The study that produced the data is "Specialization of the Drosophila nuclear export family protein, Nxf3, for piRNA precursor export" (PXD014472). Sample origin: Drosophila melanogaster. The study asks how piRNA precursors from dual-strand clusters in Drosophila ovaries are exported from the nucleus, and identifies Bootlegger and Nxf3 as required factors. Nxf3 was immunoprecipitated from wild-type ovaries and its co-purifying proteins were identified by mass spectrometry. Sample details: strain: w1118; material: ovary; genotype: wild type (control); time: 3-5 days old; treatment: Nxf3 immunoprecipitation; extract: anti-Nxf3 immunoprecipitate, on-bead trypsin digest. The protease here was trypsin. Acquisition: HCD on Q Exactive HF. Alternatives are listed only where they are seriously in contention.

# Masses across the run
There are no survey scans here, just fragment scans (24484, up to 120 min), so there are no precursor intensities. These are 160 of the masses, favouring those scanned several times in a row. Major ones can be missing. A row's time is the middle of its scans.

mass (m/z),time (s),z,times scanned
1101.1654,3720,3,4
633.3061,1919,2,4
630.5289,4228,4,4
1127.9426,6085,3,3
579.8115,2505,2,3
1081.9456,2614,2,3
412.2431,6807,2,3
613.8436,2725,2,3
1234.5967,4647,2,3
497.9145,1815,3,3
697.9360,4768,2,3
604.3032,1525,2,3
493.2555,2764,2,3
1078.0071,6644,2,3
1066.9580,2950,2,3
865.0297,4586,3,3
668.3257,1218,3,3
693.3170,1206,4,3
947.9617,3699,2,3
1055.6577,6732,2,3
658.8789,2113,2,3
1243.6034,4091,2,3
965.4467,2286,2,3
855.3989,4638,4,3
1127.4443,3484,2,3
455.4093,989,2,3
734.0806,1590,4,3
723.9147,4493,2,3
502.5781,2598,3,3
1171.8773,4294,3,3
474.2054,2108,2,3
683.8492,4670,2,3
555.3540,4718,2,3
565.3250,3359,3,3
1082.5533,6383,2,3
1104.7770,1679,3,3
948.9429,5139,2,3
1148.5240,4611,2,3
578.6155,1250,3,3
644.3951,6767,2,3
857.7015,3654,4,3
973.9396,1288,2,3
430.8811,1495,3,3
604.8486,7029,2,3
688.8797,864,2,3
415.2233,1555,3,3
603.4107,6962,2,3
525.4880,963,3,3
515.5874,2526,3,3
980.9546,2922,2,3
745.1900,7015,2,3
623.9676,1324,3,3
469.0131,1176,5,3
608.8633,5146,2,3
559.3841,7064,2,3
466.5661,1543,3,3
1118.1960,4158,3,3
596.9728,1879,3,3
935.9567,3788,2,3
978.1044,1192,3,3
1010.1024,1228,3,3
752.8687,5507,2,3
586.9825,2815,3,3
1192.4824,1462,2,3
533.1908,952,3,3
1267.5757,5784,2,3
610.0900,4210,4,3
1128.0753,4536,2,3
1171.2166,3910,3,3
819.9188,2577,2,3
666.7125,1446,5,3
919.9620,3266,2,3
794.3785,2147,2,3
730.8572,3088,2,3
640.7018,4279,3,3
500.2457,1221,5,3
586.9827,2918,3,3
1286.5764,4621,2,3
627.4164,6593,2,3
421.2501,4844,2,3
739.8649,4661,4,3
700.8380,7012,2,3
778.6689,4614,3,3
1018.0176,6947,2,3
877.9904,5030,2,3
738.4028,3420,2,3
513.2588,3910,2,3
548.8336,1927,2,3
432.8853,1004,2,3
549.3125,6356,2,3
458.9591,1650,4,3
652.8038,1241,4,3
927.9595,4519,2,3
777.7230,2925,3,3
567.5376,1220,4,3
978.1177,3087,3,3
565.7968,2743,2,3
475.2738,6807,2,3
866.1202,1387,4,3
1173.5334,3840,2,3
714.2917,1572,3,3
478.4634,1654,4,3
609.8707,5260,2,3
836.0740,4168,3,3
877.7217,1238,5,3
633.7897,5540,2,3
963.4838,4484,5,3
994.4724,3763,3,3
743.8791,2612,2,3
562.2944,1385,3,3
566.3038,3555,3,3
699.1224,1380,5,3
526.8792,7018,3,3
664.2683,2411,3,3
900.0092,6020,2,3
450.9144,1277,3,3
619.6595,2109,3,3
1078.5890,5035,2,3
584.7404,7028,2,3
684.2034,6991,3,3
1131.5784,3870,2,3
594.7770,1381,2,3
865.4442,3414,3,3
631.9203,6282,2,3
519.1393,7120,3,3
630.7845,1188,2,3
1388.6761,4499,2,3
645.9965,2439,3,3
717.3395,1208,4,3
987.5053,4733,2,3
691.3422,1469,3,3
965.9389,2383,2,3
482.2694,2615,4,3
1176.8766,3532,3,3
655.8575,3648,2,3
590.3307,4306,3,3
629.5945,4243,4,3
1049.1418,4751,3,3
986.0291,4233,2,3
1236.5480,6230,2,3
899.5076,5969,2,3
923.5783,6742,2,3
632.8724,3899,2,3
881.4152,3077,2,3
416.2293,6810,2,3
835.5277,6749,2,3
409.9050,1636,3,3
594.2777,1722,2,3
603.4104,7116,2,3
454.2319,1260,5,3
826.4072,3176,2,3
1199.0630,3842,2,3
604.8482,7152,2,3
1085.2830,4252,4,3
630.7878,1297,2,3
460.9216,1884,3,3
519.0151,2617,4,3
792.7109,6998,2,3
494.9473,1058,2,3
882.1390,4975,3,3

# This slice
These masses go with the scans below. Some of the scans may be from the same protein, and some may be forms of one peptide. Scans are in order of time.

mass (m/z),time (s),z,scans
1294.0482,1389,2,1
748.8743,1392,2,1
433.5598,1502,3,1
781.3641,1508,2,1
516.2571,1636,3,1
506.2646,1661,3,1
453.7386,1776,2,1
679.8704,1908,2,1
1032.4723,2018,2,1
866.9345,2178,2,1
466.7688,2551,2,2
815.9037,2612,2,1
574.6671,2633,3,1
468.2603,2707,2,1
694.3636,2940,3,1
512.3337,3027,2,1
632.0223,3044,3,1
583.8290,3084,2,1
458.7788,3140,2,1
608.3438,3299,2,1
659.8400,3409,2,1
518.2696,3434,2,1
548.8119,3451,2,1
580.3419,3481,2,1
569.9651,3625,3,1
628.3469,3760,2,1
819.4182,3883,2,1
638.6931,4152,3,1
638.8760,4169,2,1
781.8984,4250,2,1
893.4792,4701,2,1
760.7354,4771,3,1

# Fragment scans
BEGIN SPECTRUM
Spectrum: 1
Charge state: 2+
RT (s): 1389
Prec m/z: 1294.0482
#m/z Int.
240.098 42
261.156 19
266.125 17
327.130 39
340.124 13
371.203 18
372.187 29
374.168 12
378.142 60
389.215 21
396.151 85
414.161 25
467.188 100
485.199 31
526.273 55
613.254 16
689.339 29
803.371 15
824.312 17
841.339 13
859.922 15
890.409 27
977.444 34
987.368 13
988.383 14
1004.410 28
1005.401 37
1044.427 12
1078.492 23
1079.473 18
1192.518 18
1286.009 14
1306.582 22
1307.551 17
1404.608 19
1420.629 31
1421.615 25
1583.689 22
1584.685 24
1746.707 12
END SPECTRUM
Peptide call: [Gln->pyro-Glu]-QQSSAQNNYYNNNTSSNYHQNK, confident
Marked peaks: 240.098 (b_2), 261.156 (y_2), 266.125 (int. HQ), 327.130 (b_3), 371.203 (y_3-H2O), 372.187 (y_3-NH3), 374.168 (int. QSSA), 389.215 (y_3), 396.151 (b_4-H2O), 414.161 (b_4), 467.188 (b_5-H2O), 485.199 (b_5), 526.273 (y_4), 613.254 (b_6), 689.339 (y_5), 803.371 (y_6), 824.312 (b_8-NH3), 841.339 (b_8), 890.409 (y_7), 977.444 (y_8), 987.368 (b_9-NH3), 1004.410 (b_9), 1078.492 (y_9), 1192.518 (y_10), 1306.582 (y_11), 1420.629 (y_12), 1583.689 (y_13), 1584.685 (y_13 M+1)

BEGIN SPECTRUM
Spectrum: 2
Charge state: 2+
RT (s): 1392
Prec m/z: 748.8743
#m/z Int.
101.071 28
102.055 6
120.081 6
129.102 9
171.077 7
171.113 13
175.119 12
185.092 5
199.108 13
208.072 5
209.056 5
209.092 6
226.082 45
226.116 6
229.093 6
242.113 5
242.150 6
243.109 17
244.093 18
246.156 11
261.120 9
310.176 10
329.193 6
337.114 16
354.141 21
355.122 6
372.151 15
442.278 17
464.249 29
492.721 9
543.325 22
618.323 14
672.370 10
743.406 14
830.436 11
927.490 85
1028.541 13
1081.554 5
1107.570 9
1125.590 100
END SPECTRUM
Peptide call: ENQPTPSAETPVAR, confident
Marked peaks: 101.071 (imm(Q)), 102.055 (a_1), 171.113 (int. VA), 175.119 (y_1), 185.092 (int. PS), 199.108 (int. PT), 226.082 (b_2-H2O), 243.109 (int. NQ), 244.093 (b_2), 246.156 (y_2), 354.141 (b_3-H2O), 355.122 (b_3-NH3), 372.151 (b_3), 442.278 (y_4), 464.249 (y_9++), 543.325 (y_5), 618.323 (y_12-H2O++), 672.370 (y_6), 743.406 (y_7), 830.436 (y_8), 927.490 (y_9), 1028.541 (y_10), 1107.570 (y_11-H2O), 1125.590 (y_11)

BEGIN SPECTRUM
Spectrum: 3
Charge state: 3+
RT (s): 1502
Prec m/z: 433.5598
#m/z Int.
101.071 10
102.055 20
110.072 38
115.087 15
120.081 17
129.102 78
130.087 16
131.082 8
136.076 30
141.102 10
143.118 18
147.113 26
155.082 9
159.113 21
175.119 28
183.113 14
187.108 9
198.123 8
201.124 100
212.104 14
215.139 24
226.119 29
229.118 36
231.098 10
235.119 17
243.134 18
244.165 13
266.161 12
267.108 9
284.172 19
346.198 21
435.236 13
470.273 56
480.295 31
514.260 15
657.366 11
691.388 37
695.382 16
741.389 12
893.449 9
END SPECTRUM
Peptide call: LEESVNLTEHK, confident
Marked peaks: 102.055 (imm(E)), 110.072 (imm(H)), 129.102 (y_1-H2O), 130.087 (y_1-NH3), 147.113 (y_1), 215.139 (a_2), 243.134 (b_2), 266.161 (y_2-H2O), 284.172 (y_2), 514.260 (y_4), 741.389 (y_6)

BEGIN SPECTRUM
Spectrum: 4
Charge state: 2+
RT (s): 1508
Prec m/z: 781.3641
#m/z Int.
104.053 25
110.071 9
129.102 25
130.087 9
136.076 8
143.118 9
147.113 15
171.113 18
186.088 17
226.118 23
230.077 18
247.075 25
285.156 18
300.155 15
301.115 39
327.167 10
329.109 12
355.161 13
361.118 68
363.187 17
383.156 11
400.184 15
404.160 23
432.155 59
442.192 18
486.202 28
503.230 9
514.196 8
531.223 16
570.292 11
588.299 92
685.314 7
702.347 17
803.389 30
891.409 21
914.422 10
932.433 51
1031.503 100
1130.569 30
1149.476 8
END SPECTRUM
Peptide call: MDNAVVETNPQTDK, confident
Marked peaks: 104.053 (imm(M)), 129.102 (y_1-H2O), 130.087 (y_1-NH3), 143.118 (int. AV-CO), 147.113 (y_1), 171.113 (int. AV), 186.088 (int. NA), 226.118 (int. PQ), 230.077 (int. DN), 247.075 (b_2), 285.156 (int. NAV), 301.115 (int. DNA), 327.167 (int. PQT), 361.118 (b_3), 363.187 (y_3), 400.184 (int. DNAV), 404.160 (a_4), 432.155 (b_4), 442.192 (int. ETNP), 503.230 (a_5), 514.196 (b_5-NH3), 531.223 (b_5), 570.292 (y_5-H2O), 588.299 (y_5), 685.314 (y_6-NH3), 702.347 (y_6), 803.389 (y_7), 914.422 (y_8-H2O), 932.433 (y_8), 1031.503 (y_9), 1130.569 (y_10)

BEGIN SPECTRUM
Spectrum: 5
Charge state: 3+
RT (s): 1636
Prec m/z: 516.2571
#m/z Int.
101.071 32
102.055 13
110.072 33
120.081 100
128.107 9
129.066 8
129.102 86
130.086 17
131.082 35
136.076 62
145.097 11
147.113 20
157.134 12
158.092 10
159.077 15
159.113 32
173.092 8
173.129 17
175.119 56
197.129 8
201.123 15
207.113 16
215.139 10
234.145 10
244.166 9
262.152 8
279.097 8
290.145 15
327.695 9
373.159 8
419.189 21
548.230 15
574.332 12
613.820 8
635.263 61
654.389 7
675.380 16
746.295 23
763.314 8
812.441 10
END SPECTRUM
Peptide call: SAYDLGQHTAATGVR, fairly confident
Marked peaks: 101.071 (imm(Q)), 110.072 (imm(H)), 131.082 (a_2), 136.076 (imm(Y)), 158.092 (y_1-NH3), 159.077 (b_2), 175.119 (y_1), 574.332 (y_6), 675.380 (y_7), 812.441 (y_8)

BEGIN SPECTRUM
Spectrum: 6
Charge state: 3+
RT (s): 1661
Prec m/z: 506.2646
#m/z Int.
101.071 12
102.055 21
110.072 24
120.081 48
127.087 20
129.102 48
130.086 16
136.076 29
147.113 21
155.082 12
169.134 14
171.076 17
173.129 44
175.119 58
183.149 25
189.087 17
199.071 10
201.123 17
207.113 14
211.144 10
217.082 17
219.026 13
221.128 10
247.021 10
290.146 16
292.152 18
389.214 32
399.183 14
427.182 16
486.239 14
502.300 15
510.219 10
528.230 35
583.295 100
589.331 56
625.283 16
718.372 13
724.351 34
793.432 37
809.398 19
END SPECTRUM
Peptide call: TPAEEPVPLPSHSR, confident
Marked peaks: 102.055 (imm(E)), 110.072 (imm(H)), 175.119 (y_1), 292.152 (y_5++), 399.183 (b_4), 427.182 (int. PAEE), 486.239 (y_4), 510.219 (b_5-H2O), 528.230 (b_5), 583.295 (y_5), 625.283 (b_6), 724.351 (b_7), 793.432 (y_7)

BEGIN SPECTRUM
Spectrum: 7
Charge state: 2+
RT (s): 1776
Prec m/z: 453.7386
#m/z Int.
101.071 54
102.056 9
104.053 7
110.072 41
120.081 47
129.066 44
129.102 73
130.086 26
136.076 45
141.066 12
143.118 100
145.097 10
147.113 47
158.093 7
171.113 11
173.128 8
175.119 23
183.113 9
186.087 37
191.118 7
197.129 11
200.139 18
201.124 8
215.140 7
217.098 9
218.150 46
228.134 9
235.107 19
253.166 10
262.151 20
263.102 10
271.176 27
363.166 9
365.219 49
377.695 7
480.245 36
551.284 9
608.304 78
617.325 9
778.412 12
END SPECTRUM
Peptide call: GAGIGAN[Deamidated]FAK, confident
Marked peaks: 101.071 (a_2), 120.081 (imm(F)), 129.066 (b_2), 129.102 (y_1-H2O), 130.086 (y_1-NH3), 143.118 (int. GI-CO), 147.113 (y_1), 158.093 (a_3), 171.113 (int. GI), 186.087 (b_3), 200.139 (y_2-H2O), 201.124 (y_2-NH3), 218.150 (y_2), 228.134 (int. GIG), 235.107 (int. N[Deamidated]F-CO), 263.102 (int. N[Deamidated]F), 365.219 (y_3), 480.245 (y_4), 551.284 (y_5), 608.304 (y_6), 778.412 (y_8)

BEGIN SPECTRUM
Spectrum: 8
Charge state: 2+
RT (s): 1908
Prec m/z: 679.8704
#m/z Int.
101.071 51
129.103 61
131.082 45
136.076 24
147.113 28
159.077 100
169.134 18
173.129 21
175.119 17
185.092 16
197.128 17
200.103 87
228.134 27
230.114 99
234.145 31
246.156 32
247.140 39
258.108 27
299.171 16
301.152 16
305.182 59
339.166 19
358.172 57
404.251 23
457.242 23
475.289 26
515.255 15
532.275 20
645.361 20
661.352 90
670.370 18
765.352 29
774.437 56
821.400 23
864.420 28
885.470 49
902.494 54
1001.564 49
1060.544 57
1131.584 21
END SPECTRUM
Peptide call: SAAQVQIGEAVASK, confident
Marked peaks: 101.071 (imm(Q)), 129.103 (y_1-H2O), 131.082 (a_2), 147.113 (y_1), 159.077 (b_2), 200.103 (int. AQ), 228.134 (int. QV), 230.114 (b_3), 234.145 (y_2), 258.108 (int. GEA), 299.171 (int. AQV), 305.182 (y_3), 358.172 (b_4), 404.251 (y_4), 457.242 (b_5), 475.289 (y_5), 661.352 (y_7), 774.437 (y_8), 885.470 (y_9-NH3), 902.494 (y_9), 1001.564 (y_10)

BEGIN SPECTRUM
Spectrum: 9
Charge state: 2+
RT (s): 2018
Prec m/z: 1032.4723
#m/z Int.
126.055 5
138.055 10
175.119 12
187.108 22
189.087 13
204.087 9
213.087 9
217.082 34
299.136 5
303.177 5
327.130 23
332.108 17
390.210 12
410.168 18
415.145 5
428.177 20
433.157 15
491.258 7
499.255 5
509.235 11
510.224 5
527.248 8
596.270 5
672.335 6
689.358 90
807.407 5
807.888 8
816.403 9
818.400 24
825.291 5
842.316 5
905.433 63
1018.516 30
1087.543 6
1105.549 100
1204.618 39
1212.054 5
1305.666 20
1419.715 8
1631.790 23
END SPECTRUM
Peptide call: SEDTPDNTVSLSEPTTSQR, confident
Marked peaks: 175.119 (y_1), 187.108 (int. VS), 189.087 (a_2), 213.087 (int. PD), 217.082 (b_2), 303.177 (y_2), 327.130 (int. PDN), 332.108 (b_3), 390.210 (y_3), 415.145 (b_4-H2O), 428.177 (int. TPDN), 433.157 (b_4), 491.258 (y_4), 527.248 (int. PDNTV), 672.335 (y_6-NH3), 689.358 (y_6), 807.888 (y_15-NH3++), 816.403 (y_15++), 818.400 (y_7), 842.316 (b_8-H2O), 905.433 (y_8), 1018.516 (y_9), 1087.543 (y_10-H2O), 1105.549 (y_10), 1204.618 (y_11), 1305.666 (y_12), 1419.715 (y_13), 1631.790 (y_15)

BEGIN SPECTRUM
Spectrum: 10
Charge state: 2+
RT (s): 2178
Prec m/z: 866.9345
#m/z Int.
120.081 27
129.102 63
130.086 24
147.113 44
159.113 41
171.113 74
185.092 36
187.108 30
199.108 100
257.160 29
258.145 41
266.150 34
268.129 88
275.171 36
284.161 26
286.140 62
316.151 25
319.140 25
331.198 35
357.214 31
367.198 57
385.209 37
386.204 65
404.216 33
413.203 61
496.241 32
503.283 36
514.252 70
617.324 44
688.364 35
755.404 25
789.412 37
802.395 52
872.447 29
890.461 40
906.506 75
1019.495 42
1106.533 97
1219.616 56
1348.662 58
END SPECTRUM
Peptide call: TPSVELSETTANVEQK, confident
Marked peaks: 129.102 (y_1-H2O), 130.086 (y_1-NH3), 147.113 (y_1), 159.113 (int. SV-CO), 171.113 (a_2), 185.092 (int. PS), 187.108 (int. SV), 199.108 (b_2), 257.160 (y_2-H2O), 258.145 (a_3), 266.150 (int. PSV-H2O), 268.129 (b_3-H2O), 275.171 (y_2), 284.161 (int. PSV), 286.140 (b_3), 316.151 (int. SVE), 357.214 (a_4), 367.198 (b_4-H2O), 385.209 (b_4), 386.204 (y_3-H2O), 404.216 (y_3), 413.203 (int. PSVE), 496.241 (b_5-H2O), 503.283 (y_4), 514.252 (b_5), 617.324 (y_5), 688.364 (y_6), 789.412 (y_7), 872.447 (y_8-H2O), 890.461 (y_8), 1019.495 (y_9), 1106.533 (y_10), 1219.616 (y_11), 1348.662 (y_12)

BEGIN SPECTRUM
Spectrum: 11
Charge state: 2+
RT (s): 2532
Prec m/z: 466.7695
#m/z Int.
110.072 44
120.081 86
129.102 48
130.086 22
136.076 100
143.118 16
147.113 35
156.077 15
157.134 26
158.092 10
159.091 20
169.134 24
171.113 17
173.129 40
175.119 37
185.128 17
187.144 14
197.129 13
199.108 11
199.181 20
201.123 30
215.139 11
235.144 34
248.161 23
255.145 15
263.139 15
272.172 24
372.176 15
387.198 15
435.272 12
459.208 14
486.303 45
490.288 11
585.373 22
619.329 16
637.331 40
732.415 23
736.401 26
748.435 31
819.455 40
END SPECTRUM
Peptide call: LSLEEITK, confident
Marked peaks: 129.102 (y_1-H2O), 130.086 (y_1-NH3), 147.113 (y_1), 173.129 (a_2), 201.123 (b_2), 248.161 (y_2), 372.176 (int. LEE), 459.208 (int. SLEE), 490.288 (y_4), 619.329 (y_5), 732.415 (y_6)

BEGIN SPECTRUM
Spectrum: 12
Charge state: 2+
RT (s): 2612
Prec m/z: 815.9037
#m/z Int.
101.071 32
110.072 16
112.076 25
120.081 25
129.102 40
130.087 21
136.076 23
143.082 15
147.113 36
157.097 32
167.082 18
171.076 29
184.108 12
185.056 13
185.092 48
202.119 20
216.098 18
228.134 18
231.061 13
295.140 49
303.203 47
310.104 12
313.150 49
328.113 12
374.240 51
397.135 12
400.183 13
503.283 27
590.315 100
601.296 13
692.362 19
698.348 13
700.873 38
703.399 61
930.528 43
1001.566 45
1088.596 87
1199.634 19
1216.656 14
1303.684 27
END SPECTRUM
Peptide call: no peptide assigned

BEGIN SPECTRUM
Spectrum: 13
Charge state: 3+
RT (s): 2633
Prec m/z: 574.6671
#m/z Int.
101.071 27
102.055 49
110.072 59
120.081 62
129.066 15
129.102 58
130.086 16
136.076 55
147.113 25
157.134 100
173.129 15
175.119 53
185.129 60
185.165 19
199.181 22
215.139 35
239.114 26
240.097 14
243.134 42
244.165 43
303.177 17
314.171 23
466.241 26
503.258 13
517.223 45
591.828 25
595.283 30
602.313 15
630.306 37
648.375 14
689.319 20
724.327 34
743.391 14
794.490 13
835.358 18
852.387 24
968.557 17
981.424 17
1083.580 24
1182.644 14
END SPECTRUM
Peptide call: ALELIVDSSPRPVTPK, confident
Marked peaks: 102.055 (imm(E)), 129.102 (y_1-H2O), 130.086 (y_1-NH3), 147.113 (y_1), 157.134 (a_2), 185.129 (b_2), 244.165 (y_2), 314.171 (b_3), 591.828 (y_11++), 648.375 (y_12++), 794.490 (y_7), 968.557 (y_9), 1083.580 (y_10), 1182.644 (y_11)

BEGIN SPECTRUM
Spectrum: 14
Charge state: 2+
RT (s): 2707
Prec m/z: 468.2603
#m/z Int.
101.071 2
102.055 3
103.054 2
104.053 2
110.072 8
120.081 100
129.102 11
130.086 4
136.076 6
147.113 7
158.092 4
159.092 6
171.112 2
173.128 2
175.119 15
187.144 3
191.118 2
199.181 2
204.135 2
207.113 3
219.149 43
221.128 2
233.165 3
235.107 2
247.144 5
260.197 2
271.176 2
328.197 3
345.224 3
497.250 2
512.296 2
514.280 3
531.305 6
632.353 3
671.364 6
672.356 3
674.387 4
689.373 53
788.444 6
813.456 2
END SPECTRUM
Peptide call: FVGTWGLR, confident
Marked peaks: 120.081 (imm(F)), 158.092 (y_1-NH3), 159.092 (imm(W)), 171.112 (int. GL), 175.119 (y_1), 219.149 (a_2), 247.144 (b_2), 271.176 (y_2-NH3), 328.197 (y_3-NH3), 345.224 (y_3), 514.280 (y_4-NH3), 531.305 (y_4), 632.353 (y_5), 671.364 (y_6-H2O), 689.373 (y_6), 788.444 (y_7)

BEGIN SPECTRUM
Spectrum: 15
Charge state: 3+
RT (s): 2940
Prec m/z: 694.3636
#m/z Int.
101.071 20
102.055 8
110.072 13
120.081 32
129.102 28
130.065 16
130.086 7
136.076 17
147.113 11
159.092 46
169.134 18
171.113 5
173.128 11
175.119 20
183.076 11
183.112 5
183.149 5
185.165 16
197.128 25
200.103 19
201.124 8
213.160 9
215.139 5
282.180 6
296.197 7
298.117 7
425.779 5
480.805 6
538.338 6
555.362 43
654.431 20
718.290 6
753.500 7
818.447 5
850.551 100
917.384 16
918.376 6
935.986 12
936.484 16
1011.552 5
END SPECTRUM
Peptide call: AQSEKDEEWQPVVPLAVR, fairly confident
Marked peaks: 101.071 (imm(Q)), 102.055 (imm(E)), 159.092 (imm(W)), 169.134 (int. PV-CO), 171.113 (int. AV), 175.119 (y_1), 183.076 (b_2-NH3), 197.128 (int. PV), 200.103 (b_2), 282.180 (int. PLA), 296.197 (int. PVV), 425.779 (y_8++), 538.338 (y_5-NH3), 555.362 (y_5), 654.431 (y_6), 753.500 (y_7), 850.551 (y_8), 917.384 (b_8)

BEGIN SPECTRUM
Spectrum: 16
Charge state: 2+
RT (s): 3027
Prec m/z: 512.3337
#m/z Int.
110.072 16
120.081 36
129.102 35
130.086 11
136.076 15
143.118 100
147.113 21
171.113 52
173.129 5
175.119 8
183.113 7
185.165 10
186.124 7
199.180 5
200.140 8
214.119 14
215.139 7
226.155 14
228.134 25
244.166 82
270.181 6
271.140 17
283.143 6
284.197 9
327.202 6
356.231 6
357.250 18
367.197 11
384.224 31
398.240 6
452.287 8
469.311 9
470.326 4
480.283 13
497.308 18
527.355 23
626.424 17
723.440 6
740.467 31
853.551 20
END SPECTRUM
Peptide call: AVINVGLLPK, confident
Marked peaks: 129.102 (y_1-H2O), 130.086 (y_1-NH3), 143.118 (a_2), 147.113 (y_1), 171.113 (b_2), 186.124 (int. NV-CO), 200.140 (int. IN-CO), 214.119 (int. NV), 226.155 (y_2-H2O), 228.134 (int. IN), 244.166 (y_2), 270.181 (int. VGL), 271.140 (int. NVG), 284.197 (b_3), 327.202 (int. VIN), 357.250 (y_3), 384.224 (int. INVG), 398.240 (b_4), 469.311 (a_5), 480.283 (b_5-NH3), 497.308 (b_5), 527.355 (y_5), 626.424 (y_6), 723.440 (y_7-NH3), 740.467 (y_7), 853.551 (y_8)

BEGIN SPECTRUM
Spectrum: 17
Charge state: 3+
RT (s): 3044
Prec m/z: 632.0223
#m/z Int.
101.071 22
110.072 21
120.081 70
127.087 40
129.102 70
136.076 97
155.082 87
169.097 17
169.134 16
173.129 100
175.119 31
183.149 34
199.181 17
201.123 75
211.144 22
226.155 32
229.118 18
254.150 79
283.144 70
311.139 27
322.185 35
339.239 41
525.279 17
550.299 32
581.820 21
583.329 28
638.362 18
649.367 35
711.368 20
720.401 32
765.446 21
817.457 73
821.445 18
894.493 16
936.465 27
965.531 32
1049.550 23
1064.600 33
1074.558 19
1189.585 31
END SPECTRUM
Peptide call: GPVLPIKN[Deamidated]EQPAVVEFR, fairly confident
Marked peaks: 101.071 (imm(Q)), 120.081 (imm(F)), 127.087 (a_2), 155.082 (b_2), 175.119 (y_1), 226.155 (a_3), 254.150 (b_3), 322.185 (y_2), 339.239 (int. PIK), 550.299 (y_4), 649.367 (y_5), 711.368 (int. PIKN[Deamidated]EQ), 720.401 (y_6), 817.457 (y_7), 1074.558 (y_9), 1189.585 (y_10)

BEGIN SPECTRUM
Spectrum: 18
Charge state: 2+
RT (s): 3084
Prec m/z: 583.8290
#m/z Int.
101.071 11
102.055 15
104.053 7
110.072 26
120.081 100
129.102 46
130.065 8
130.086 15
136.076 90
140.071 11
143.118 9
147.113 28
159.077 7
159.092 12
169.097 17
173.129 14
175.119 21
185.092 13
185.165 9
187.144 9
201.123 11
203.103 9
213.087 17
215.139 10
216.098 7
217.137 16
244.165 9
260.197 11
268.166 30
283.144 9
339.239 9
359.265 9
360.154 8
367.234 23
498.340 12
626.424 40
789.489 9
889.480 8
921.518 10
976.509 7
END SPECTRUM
Peptide call: ETFYPAVVLK, confident
Marked peaks: 102.055 (a_1), 120.081 (imm(F)), 129.102 (y_1-H2O), 130.086 (y_1-NH3), 136.076 (imm(Y)), 147.113 (y_1), 169.097 (int. PA), 203.103 (a_2), 213.087 (b_2-H2O), 260.197 (y_2), 268.166 (int. PAV), 359.265 (y_3), 360.154 (b_3-H2O), 367.234 (int. PAVV), 626.424 (y_6), 789.489 (y_7)

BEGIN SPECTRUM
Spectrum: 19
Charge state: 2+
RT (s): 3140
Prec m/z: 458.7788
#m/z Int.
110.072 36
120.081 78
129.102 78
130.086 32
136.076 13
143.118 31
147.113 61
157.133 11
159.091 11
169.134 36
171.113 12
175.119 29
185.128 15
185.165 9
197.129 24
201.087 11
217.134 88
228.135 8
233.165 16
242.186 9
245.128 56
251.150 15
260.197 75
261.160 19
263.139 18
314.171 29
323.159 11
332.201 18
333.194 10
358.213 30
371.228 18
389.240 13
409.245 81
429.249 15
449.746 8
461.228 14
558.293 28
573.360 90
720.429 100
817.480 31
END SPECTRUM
Peptide call: VPFLAELK, confident
Marked peaks: 120.081 (imm(F)), 129.102 (y_1-H2O), 130.086 (y_1-NH3), 147.113 (y_1), 157.133 (int. LA-CO), 169.134 (a_2), 185.128 (int. LA), 197.129 (b_2), 201.087 (int. AE), 217.134 (int. PF-CO), 233.165 (int. FL-CO), 242.186 (y_2-H2O), 245.128 (int. PF), 260.197 (y_2), 261.160 (int. FL), 314.171 (int. LAE), 358.213 (int. PFL), 371.228 (y_3-H2O), 389.240 (y_3), 409.245 (y_7++), 429.249 (int. PFLA), 558.293 (int. PFLAE), 573.360 (y_5), 720.429 (y_6), 817.480 (y_7)

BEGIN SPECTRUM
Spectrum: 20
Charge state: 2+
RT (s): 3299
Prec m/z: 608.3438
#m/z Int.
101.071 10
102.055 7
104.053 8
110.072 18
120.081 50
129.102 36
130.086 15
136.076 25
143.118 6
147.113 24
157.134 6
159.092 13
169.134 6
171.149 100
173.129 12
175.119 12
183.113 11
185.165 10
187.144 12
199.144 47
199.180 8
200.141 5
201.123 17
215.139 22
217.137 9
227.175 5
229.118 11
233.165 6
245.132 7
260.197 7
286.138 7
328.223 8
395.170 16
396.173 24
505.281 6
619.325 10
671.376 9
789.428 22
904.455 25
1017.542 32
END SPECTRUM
Peptide call: VVLDGLNNMLK, confident
Marked peaks: 104.053 (imm(M)), 129.102 (y_1-H2O), 130.086 (y_1-NH3), 147.113 (y_1), 171.149 (a_2), 199.144 (b_2), 201.123 (int. LD-CO), 217.137 (int. ML-CO), 229.118 (int. LD), 245.132 (int. ML), 260.197 (y_2), 286.138 (int. LDG), 505.281 (y_4), 619.325 (y_5), 789.428 (y_7), 904.455 (y_8), 1017.542 (y_9)

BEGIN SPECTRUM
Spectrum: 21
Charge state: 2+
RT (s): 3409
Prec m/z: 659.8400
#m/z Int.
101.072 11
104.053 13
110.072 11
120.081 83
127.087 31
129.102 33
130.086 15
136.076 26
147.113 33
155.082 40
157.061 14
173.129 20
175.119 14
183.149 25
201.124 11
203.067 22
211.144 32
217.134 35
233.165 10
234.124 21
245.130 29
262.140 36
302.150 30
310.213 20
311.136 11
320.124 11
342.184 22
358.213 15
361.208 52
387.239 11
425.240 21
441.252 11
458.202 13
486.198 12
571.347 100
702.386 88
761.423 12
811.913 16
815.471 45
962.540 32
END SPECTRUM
Peptide call: SDGPFIMPIVDK, confident
Marked peaks: 104.053 (imm(M)), 120.081 (imm(F)), 127.087 (int. GP-CO), 129.102 (y_1-H2O), 130.086 (y_1-NH3), 147.113 (y_1), 155.082 (int. GP), 183.149 (int. PI-CO), 203.067 (b_2), 211.144 (int. PI), 217.134 (int. PF-CO), 245.130 (int. PF), 262.140 (y_2), 302.150 (int. GPF), 310.213 (int. PIV), 342.184 (int. IMP), 358.213 (int. PFI), 361.208 (y_3), 425.240 (int. PIVD), 441.252 (int. MPIV), 486.198 (b_5-H2O), 571.347 (y_5), 702.386 (y_6), 815.471 (y_7), 962.540 (y_8)

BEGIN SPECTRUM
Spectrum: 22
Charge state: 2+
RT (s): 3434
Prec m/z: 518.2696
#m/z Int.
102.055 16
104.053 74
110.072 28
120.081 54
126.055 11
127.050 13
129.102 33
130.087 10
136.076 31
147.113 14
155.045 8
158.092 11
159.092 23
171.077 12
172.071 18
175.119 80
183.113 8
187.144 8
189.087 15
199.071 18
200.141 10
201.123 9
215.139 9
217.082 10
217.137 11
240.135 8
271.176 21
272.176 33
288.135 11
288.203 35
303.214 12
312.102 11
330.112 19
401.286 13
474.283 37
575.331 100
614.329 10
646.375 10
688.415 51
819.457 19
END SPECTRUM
Peptide call: ESMLTWLR, confident
Marked peaks: 102.055 (a_1), 104.053 (imm(M)), 158.092 (y_1-NH3), 159.092 (imm(W)), 175.119 (y_1), 187.144 (int. LT-CO), 189.087 (a_2), 199.071 (b_2-H2O), 215.139 (int. LT), 217.082 (b_2), 271.176 (y_2-NH3), 288.135 (int. TW), 288.203 (y_2), 330.112 (b_3-H2O), 474.283 (y_3), 575.331 (y_4), 688.415 (y_5), 819.457 (y_6)

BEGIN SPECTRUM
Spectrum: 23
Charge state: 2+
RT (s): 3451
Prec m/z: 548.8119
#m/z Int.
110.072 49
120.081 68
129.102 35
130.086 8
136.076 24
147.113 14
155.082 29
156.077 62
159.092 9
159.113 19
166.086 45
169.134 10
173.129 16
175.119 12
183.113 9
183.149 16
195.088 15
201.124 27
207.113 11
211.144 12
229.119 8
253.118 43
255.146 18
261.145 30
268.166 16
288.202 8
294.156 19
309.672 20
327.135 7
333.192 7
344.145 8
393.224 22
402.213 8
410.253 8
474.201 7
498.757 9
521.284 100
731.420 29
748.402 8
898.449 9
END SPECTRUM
Peptide call: HGVVQPLLSF, confident
Marked peaks: 110.072 (imm(H)), 120.081 (imm(F)), 166.086 (y_1), 173.129 (int. LS-CO), 183.113 (int. LS-H2O), 183.149 (int. PL-CO), 195.088 (b_2), 201.124 (int. LS), 211.144 (int. PL), 253.118 (y_2), 261.145 (b_5++), 294.156 (b_3), 309.672 (b_6++), 393.224 (b_4), 521.284 (b_5), 731.420 (b_7)

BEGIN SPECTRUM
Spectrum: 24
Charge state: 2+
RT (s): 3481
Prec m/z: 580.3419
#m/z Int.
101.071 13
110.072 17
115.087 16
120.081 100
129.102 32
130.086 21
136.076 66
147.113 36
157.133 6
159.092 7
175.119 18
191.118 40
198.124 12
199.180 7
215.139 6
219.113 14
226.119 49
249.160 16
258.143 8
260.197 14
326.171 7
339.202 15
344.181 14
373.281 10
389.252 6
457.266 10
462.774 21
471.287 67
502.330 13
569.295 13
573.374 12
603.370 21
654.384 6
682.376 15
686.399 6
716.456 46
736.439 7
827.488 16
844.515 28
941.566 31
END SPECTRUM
Peptide call: FAPQLTELLK, confident
Marked peaks: 101.071 (imm(Q)), 120.081 (imm(F)), 129.102 (y_1-H2O), 130.086 (y_1-NH3), 147.113 (y_1), 191.118 (a_2), 198.124 (int. PQ-CO), 215.139 (int. LT), 219.113 (b_2), 226.119 (int. PQ), 260.197 (y_2), 326.171 (int. LTE-H2O), 339.202 (int. PQL), 344.181 (int. LTE), 373.281 (y_3), 457.266 (int. LTEL), 462.774 (y_8-NH3++), 471.287 (y_8++), 569.295 (int. PQLTE), 603.370 (y_5), 682.376 (int. PQLTEL), 716.456 (y_6), 827.488 (y_7-NH3), 844.515 (y_7), 941.566 (y_8)

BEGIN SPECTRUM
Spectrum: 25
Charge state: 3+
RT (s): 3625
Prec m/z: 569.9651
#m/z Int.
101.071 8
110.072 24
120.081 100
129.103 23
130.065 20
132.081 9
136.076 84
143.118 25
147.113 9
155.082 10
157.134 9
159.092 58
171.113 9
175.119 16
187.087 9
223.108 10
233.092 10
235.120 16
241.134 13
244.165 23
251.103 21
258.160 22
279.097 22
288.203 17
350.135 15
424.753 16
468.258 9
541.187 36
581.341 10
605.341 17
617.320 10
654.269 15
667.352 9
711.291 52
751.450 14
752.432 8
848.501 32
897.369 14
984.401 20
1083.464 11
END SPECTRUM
Peptide call: YDALSYFPGLLSHPK, confident
Marked peaks: 110.072 (imm(H)), 120.081 (imm(F)), 129.103 (y_1-H2O), 136.076 (imm(Y)), 143.118 (int. GL-CO), 147.113 (y_1), 155.082 (int. PG), 171.113 (int. GL), 235.120 (int. HP), 244.165 (y_2), 251.103 (a_2), 279.097 (b_2), 350.135 (b_3), 424.753 (y_8++), 468.258 (y_4), 581.341 (y_5), 605.341 (int. PGLLSH), 751.450 (y_7), 848.501 (y_8)

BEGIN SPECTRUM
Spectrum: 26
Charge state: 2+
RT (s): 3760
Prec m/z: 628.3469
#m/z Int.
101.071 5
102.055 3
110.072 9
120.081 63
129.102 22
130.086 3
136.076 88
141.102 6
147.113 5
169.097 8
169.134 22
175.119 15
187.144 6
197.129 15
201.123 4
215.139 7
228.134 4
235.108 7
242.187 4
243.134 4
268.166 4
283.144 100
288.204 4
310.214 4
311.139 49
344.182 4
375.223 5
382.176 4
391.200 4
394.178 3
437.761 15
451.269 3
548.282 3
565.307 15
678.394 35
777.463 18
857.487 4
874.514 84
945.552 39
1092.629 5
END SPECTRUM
Peptide call: YFAPVLNYLR, confident
Marked peaks: 120.081 (imm(F)), 136.076 (imm(Y)), 141.102 (int. AP-CO), 169.097 (int. AP), 169.134 (int. PV-CO), 175.119 (y_1), 197.129 (int. PV), 228.134 (int. LN), 268.166 (int. APV), 283.144 (a_2), 288.204 (y_2), 310.214 (int. PVL), 311.139 (b_2), 382.176 (b_3), 391.200 (int. LNY), 437.761 (y_7++), 451.269 (y_3), 548.282 (y_4-NH3), 565.307 (y_4), 678.394 (y_5), 777.463 (y_6), 857.487 (y_7-NH3), 874.514 (y_7), 945.552 (y_8), 1092.629 (y_9)

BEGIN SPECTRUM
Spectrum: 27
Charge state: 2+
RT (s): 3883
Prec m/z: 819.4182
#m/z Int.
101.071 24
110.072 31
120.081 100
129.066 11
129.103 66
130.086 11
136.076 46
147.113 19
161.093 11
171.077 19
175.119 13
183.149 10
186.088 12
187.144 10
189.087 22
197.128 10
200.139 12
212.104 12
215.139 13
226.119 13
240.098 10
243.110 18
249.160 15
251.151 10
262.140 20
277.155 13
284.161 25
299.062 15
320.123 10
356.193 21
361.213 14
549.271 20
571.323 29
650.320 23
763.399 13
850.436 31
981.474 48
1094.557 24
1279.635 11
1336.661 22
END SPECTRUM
Peptide call: STIGGQIMSLTGMVDK, confident
Marked peaks: 101.071 (imm(Q)), 129.103 (y_1-H2O), 130.086 (y_1-NH3), 147.113 (y_1), 161.093 (a_2), 171.077 (b_2-H2O), 189.087 (b_2), 243.110 (int. GGQ), 262.140 (y_2), 284.161 (b_3-H2O), 356.193 (int. IGGQ), 361.213 (y_3), 549.271 (y_5), 650.320 (y_6), 763.399 (y_7), 850.436 (y_8), 981.474 (y_9), 1094.557 (y_10), 1279.635 (y_12), 1336.661 (y_13)

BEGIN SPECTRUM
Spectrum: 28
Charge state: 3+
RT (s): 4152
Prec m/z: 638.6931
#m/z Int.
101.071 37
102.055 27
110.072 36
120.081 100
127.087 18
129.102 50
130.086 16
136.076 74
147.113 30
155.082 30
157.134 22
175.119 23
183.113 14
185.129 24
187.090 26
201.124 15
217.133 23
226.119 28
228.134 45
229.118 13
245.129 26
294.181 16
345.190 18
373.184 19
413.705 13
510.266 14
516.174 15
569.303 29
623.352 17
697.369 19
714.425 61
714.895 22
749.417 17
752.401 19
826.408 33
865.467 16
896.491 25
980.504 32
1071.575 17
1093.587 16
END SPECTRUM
Peptide call: GPAFIPFIDELPSLNRK, fairly confident
Marked peaks: 102.055 (imm(E)), 120.081 (imm(F)), 127.087 (a_2), 129.102 (y_1-H2O), 130.086 (y_1-NH3), 147.113 (y_1), 155.082 (b_2), 226.119 (b_3), 345.190 (a_4), 373.184 (b_4), 714.425 (y_6), 714.895 (y_12++), 1071.575 (y_9)

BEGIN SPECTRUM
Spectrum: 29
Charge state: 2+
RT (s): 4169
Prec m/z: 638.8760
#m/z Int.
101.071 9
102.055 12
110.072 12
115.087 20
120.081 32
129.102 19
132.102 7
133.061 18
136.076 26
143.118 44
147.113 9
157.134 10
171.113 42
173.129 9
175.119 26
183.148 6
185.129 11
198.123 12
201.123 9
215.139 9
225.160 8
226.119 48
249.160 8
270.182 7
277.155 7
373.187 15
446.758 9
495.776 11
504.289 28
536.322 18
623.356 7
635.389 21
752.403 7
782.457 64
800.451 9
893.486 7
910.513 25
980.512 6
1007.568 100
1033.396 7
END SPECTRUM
Peptide call: GIVPQFVTFLR, confident
Marked peaks: 101.071 (imm(Q)), 120.081 (imm(F)), 143.118 (a_2), 171.113 (b_2), 173.129 (int. VT-CO), 175.119 (y_1), 198.123 (int. PQ-CO), 201.123 (int. VT), 226.119 (int. PQ), 270.182 (b_3), 373.187 (int. PQF), 446.758 (y_7-H2O++), 495.776 (y_8-NH3++), 504.289 (y_8++), 536.322 (y_4), 635.389 (y_5), 782.457 (y_6), 893.486 (y_7-NH3), 910.513 (y_7), 1007.568 (y_8)

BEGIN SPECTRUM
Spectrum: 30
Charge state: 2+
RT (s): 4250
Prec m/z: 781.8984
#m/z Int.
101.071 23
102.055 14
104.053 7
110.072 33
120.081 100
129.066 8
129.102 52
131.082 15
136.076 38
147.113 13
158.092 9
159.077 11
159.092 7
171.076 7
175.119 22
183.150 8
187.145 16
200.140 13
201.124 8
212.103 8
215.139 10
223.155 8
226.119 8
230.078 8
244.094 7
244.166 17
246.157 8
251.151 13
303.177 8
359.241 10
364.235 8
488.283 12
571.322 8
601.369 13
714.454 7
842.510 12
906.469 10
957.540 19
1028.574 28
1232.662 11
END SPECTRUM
Peptide call: SANGGFADQLLELAR via the M+1 peak, fairly confident
Marked peaks: 101.071 (imm(Q)), 102.055 (imm(E)), 120.081 (imm(F)), 131.082 (a_2), 158.092 (y_1-NH3), 159.077 (b_2), 175.119 (y_1), 244.094 (int. DQ), 246.157 (y_2), 359.241 (y_3), 488.283 (y_4), 601.369 (y_5), 714.454 (y_6), 842.510 (y_7), 957.540 (y_8), 1028.574 (y_9), 1232.662 (y_11)

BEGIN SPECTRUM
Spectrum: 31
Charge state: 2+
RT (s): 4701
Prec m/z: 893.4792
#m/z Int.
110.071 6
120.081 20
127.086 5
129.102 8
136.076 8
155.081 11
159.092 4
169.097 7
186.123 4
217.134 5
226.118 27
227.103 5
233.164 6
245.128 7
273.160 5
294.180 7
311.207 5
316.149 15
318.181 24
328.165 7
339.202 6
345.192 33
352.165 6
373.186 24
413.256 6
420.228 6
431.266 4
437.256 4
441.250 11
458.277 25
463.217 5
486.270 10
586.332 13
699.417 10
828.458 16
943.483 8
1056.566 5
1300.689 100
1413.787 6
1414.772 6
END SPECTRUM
Against scan 28, this peptide measures about 128.11 Da lighter. Recurring here: that scan's b_2, b_3 and b_4. Shifted by that mass: scan 28's y_9 to 943.483 (y_8 here).
Peptide call: GPAFIPFIDELPSLNR, confident
Marked peaks: 120.081 (imm(F)), 127.086 (a_2), 155.081 (b_2), 169.097 (int. PA), 217.134 (int. PF-CO), 226.118 (b_3), 245.128 (int. PF), 345.192 (a_4), 373.186 (b_4), 458.277 (a_5), 486.270 (b_5), 586.332 (y_5), 699.417 (y_6), 828.458 (y_7), 943.483 (y_8), 1056.566 (y_9), 1300.689 (y_11)

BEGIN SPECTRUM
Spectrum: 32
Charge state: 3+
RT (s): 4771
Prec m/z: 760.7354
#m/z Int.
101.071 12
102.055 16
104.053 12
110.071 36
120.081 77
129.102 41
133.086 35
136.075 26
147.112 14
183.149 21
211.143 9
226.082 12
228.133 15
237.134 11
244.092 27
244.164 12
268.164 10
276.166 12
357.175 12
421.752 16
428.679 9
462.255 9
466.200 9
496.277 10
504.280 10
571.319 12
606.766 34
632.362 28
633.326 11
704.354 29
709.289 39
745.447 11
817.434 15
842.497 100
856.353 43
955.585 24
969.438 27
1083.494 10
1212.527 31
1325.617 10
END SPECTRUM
Peptide call: HVNDENFLNELLPLGLDSLK, confident
Marked peaks: 102.055 (imm(E)), 110.071 (imm(H)), 120.081 (imm(F)), 129.102 (y_1-H2O), 147.112 (y_1), 183.149 (int. LP-CO), 211.143 (int. LP), 226.082 (int. EN-H2O), 228.133 (int. LN), 237.134 (b_2), 244.092 (int. EN), 268.164 (int. PLG), 357.175 (int. LNE), 421.752 (y_8++), 428.679 (b_7++), 462.255 (y_4), 466.200 (b_4), 496.277 (int. PLGLD), 606.766 (b_10++), 632.362 (y_6), 709.289 (b_6), 745.447 (y_7), 842.497 (y_8), 856.353 (b_7), 955.585 (y_9), 969.438 (b_8), 1083.494 (b_9), 1212.527 (b_10), 1325.617 (b_11)

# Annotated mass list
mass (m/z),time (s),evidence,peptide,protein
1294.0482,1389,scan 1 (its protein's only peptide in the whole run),[Gln->pyro-Glu]-QQSSAQNNYYNNNTSSNYHQNK,sqd (rests on one peptide)
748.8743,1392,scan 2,ENQPTPSAETPVAR,clone 1.14
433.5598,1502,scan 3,LEESVNLTEHK,clone 1.14
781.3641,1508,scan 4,MDNAVVETNPQTDK,clone 1.14
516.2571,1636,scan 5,SAYDLGQHTAATGVR,GlyRS
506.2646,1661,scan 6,TPAEEPVPLPSHSR,clone 1.14
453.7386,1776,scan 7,GAGIGAN[Deamidated]FAK,RpL13
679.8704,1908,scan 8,SAAQVQIGEAVASK,GlyRS
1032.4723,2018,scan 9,SEDTPDNTVSLSEPTTSQR,clone 1.14
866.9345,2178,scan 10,TPSVELSETTANVEQK,clone 1.14
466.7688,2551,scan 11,LSLEEITK,GlyRS
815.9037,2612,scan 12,unassigned,-
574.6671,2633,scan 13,ALELIVDSSPRPVTPK,clone 1.14
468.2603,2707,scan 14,FVGTWGLR,Ssrp
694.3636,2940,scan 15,AQSEKDEEWQPVVPLAVR,Heatr1
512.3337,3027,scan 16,AVINVGLLPK,Kap-alpha3
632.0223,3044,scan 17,GPVLPIKN[Deamidated]EQPAVVEFR,RpL13
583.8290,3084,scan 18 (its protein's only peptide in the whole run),ETFYPAVVLK,Ddx1 (rests on one peptide)
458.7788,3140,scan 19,VPFLAELK,Heatr1
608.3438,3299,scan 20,VVLDGLNNMLK,Kap-alpha3
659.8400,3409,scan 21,SDGPFIMPIVDK,eRF3
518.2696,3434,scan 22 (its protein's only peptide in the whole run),ESMLTWLR,Nup107 (rests on one peptide)
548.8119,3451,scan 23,HGVVQPLLSF,Kap-alpha3
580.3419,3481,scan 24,FAPQLTELLK,Heatr1
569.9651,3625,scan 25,YDALSYFPGLLSHPK,Kap-alpha3
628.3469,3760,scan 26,YFAPVLNYLR,inc
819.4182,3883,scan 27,STIGGQIMSLTGMVDK,eRF3
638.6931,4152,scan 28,GPAFIPFIDELPSLNRK,eRF3
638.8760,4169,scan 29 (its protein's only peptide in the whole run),GIVPQFVTFLR,Kap-alpha1 (rests on one peptide)
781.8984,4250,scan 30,SANGGFADQLLELAR via the M+1 peak,-
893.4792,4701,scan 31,GPAFIPFIDELPSLNR,eRF3
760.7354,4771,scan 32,HVNDENFLNELLPLGLDSLK,Heatr1

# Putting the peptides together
- Scans 2, 3, 4, 6, 9, 10 and 13: 7 peptides of Titin (clone 1.14, B7Z0I8). These scans cover residues 728-741, 1175-1185, 1726-1739, 2494-2509, 2977-2990, 3198-3216 and 3251-3266 of its 3441 residues.
- Scans 5, 8 and 11: 3 peptides of Glycine--tRNA ligase (GlyRS, Q9VUK8). These scans cover residues 418-431, 497-511 and 554-561 of its 765 residues.
- Scans 7 and 17: 2 peptides of Large ribosomal subunit protein eL13 (RpL13, P41126). These scans cover residues 82-91 and 151-167 of its 218 residues.
- Scans 15, 19, 24 and 32: 4 peptides of HEAT repeat-containing protein 1 homolog (Heatr1, Q9VM75). These scans cover residues 574-591, 641-648, 987-1006 and 1683-1692 of its 2096 residues.
- Scans 16, 20, 23 and 25: 4 peptides of Karyopherin alpha 3 (Kap-alpha3, O76522). These scans cover residues 193-202, 320-334, 358-367 and 425-435 of its 514 residues.
- Scans 21, 27, 28 and 31: 4 peptides of Eukaryotic translation release factor 3, isoform A (eRF3, Q9VK85). These scans cover residues 209-224 and 404-432 of its 619 residues.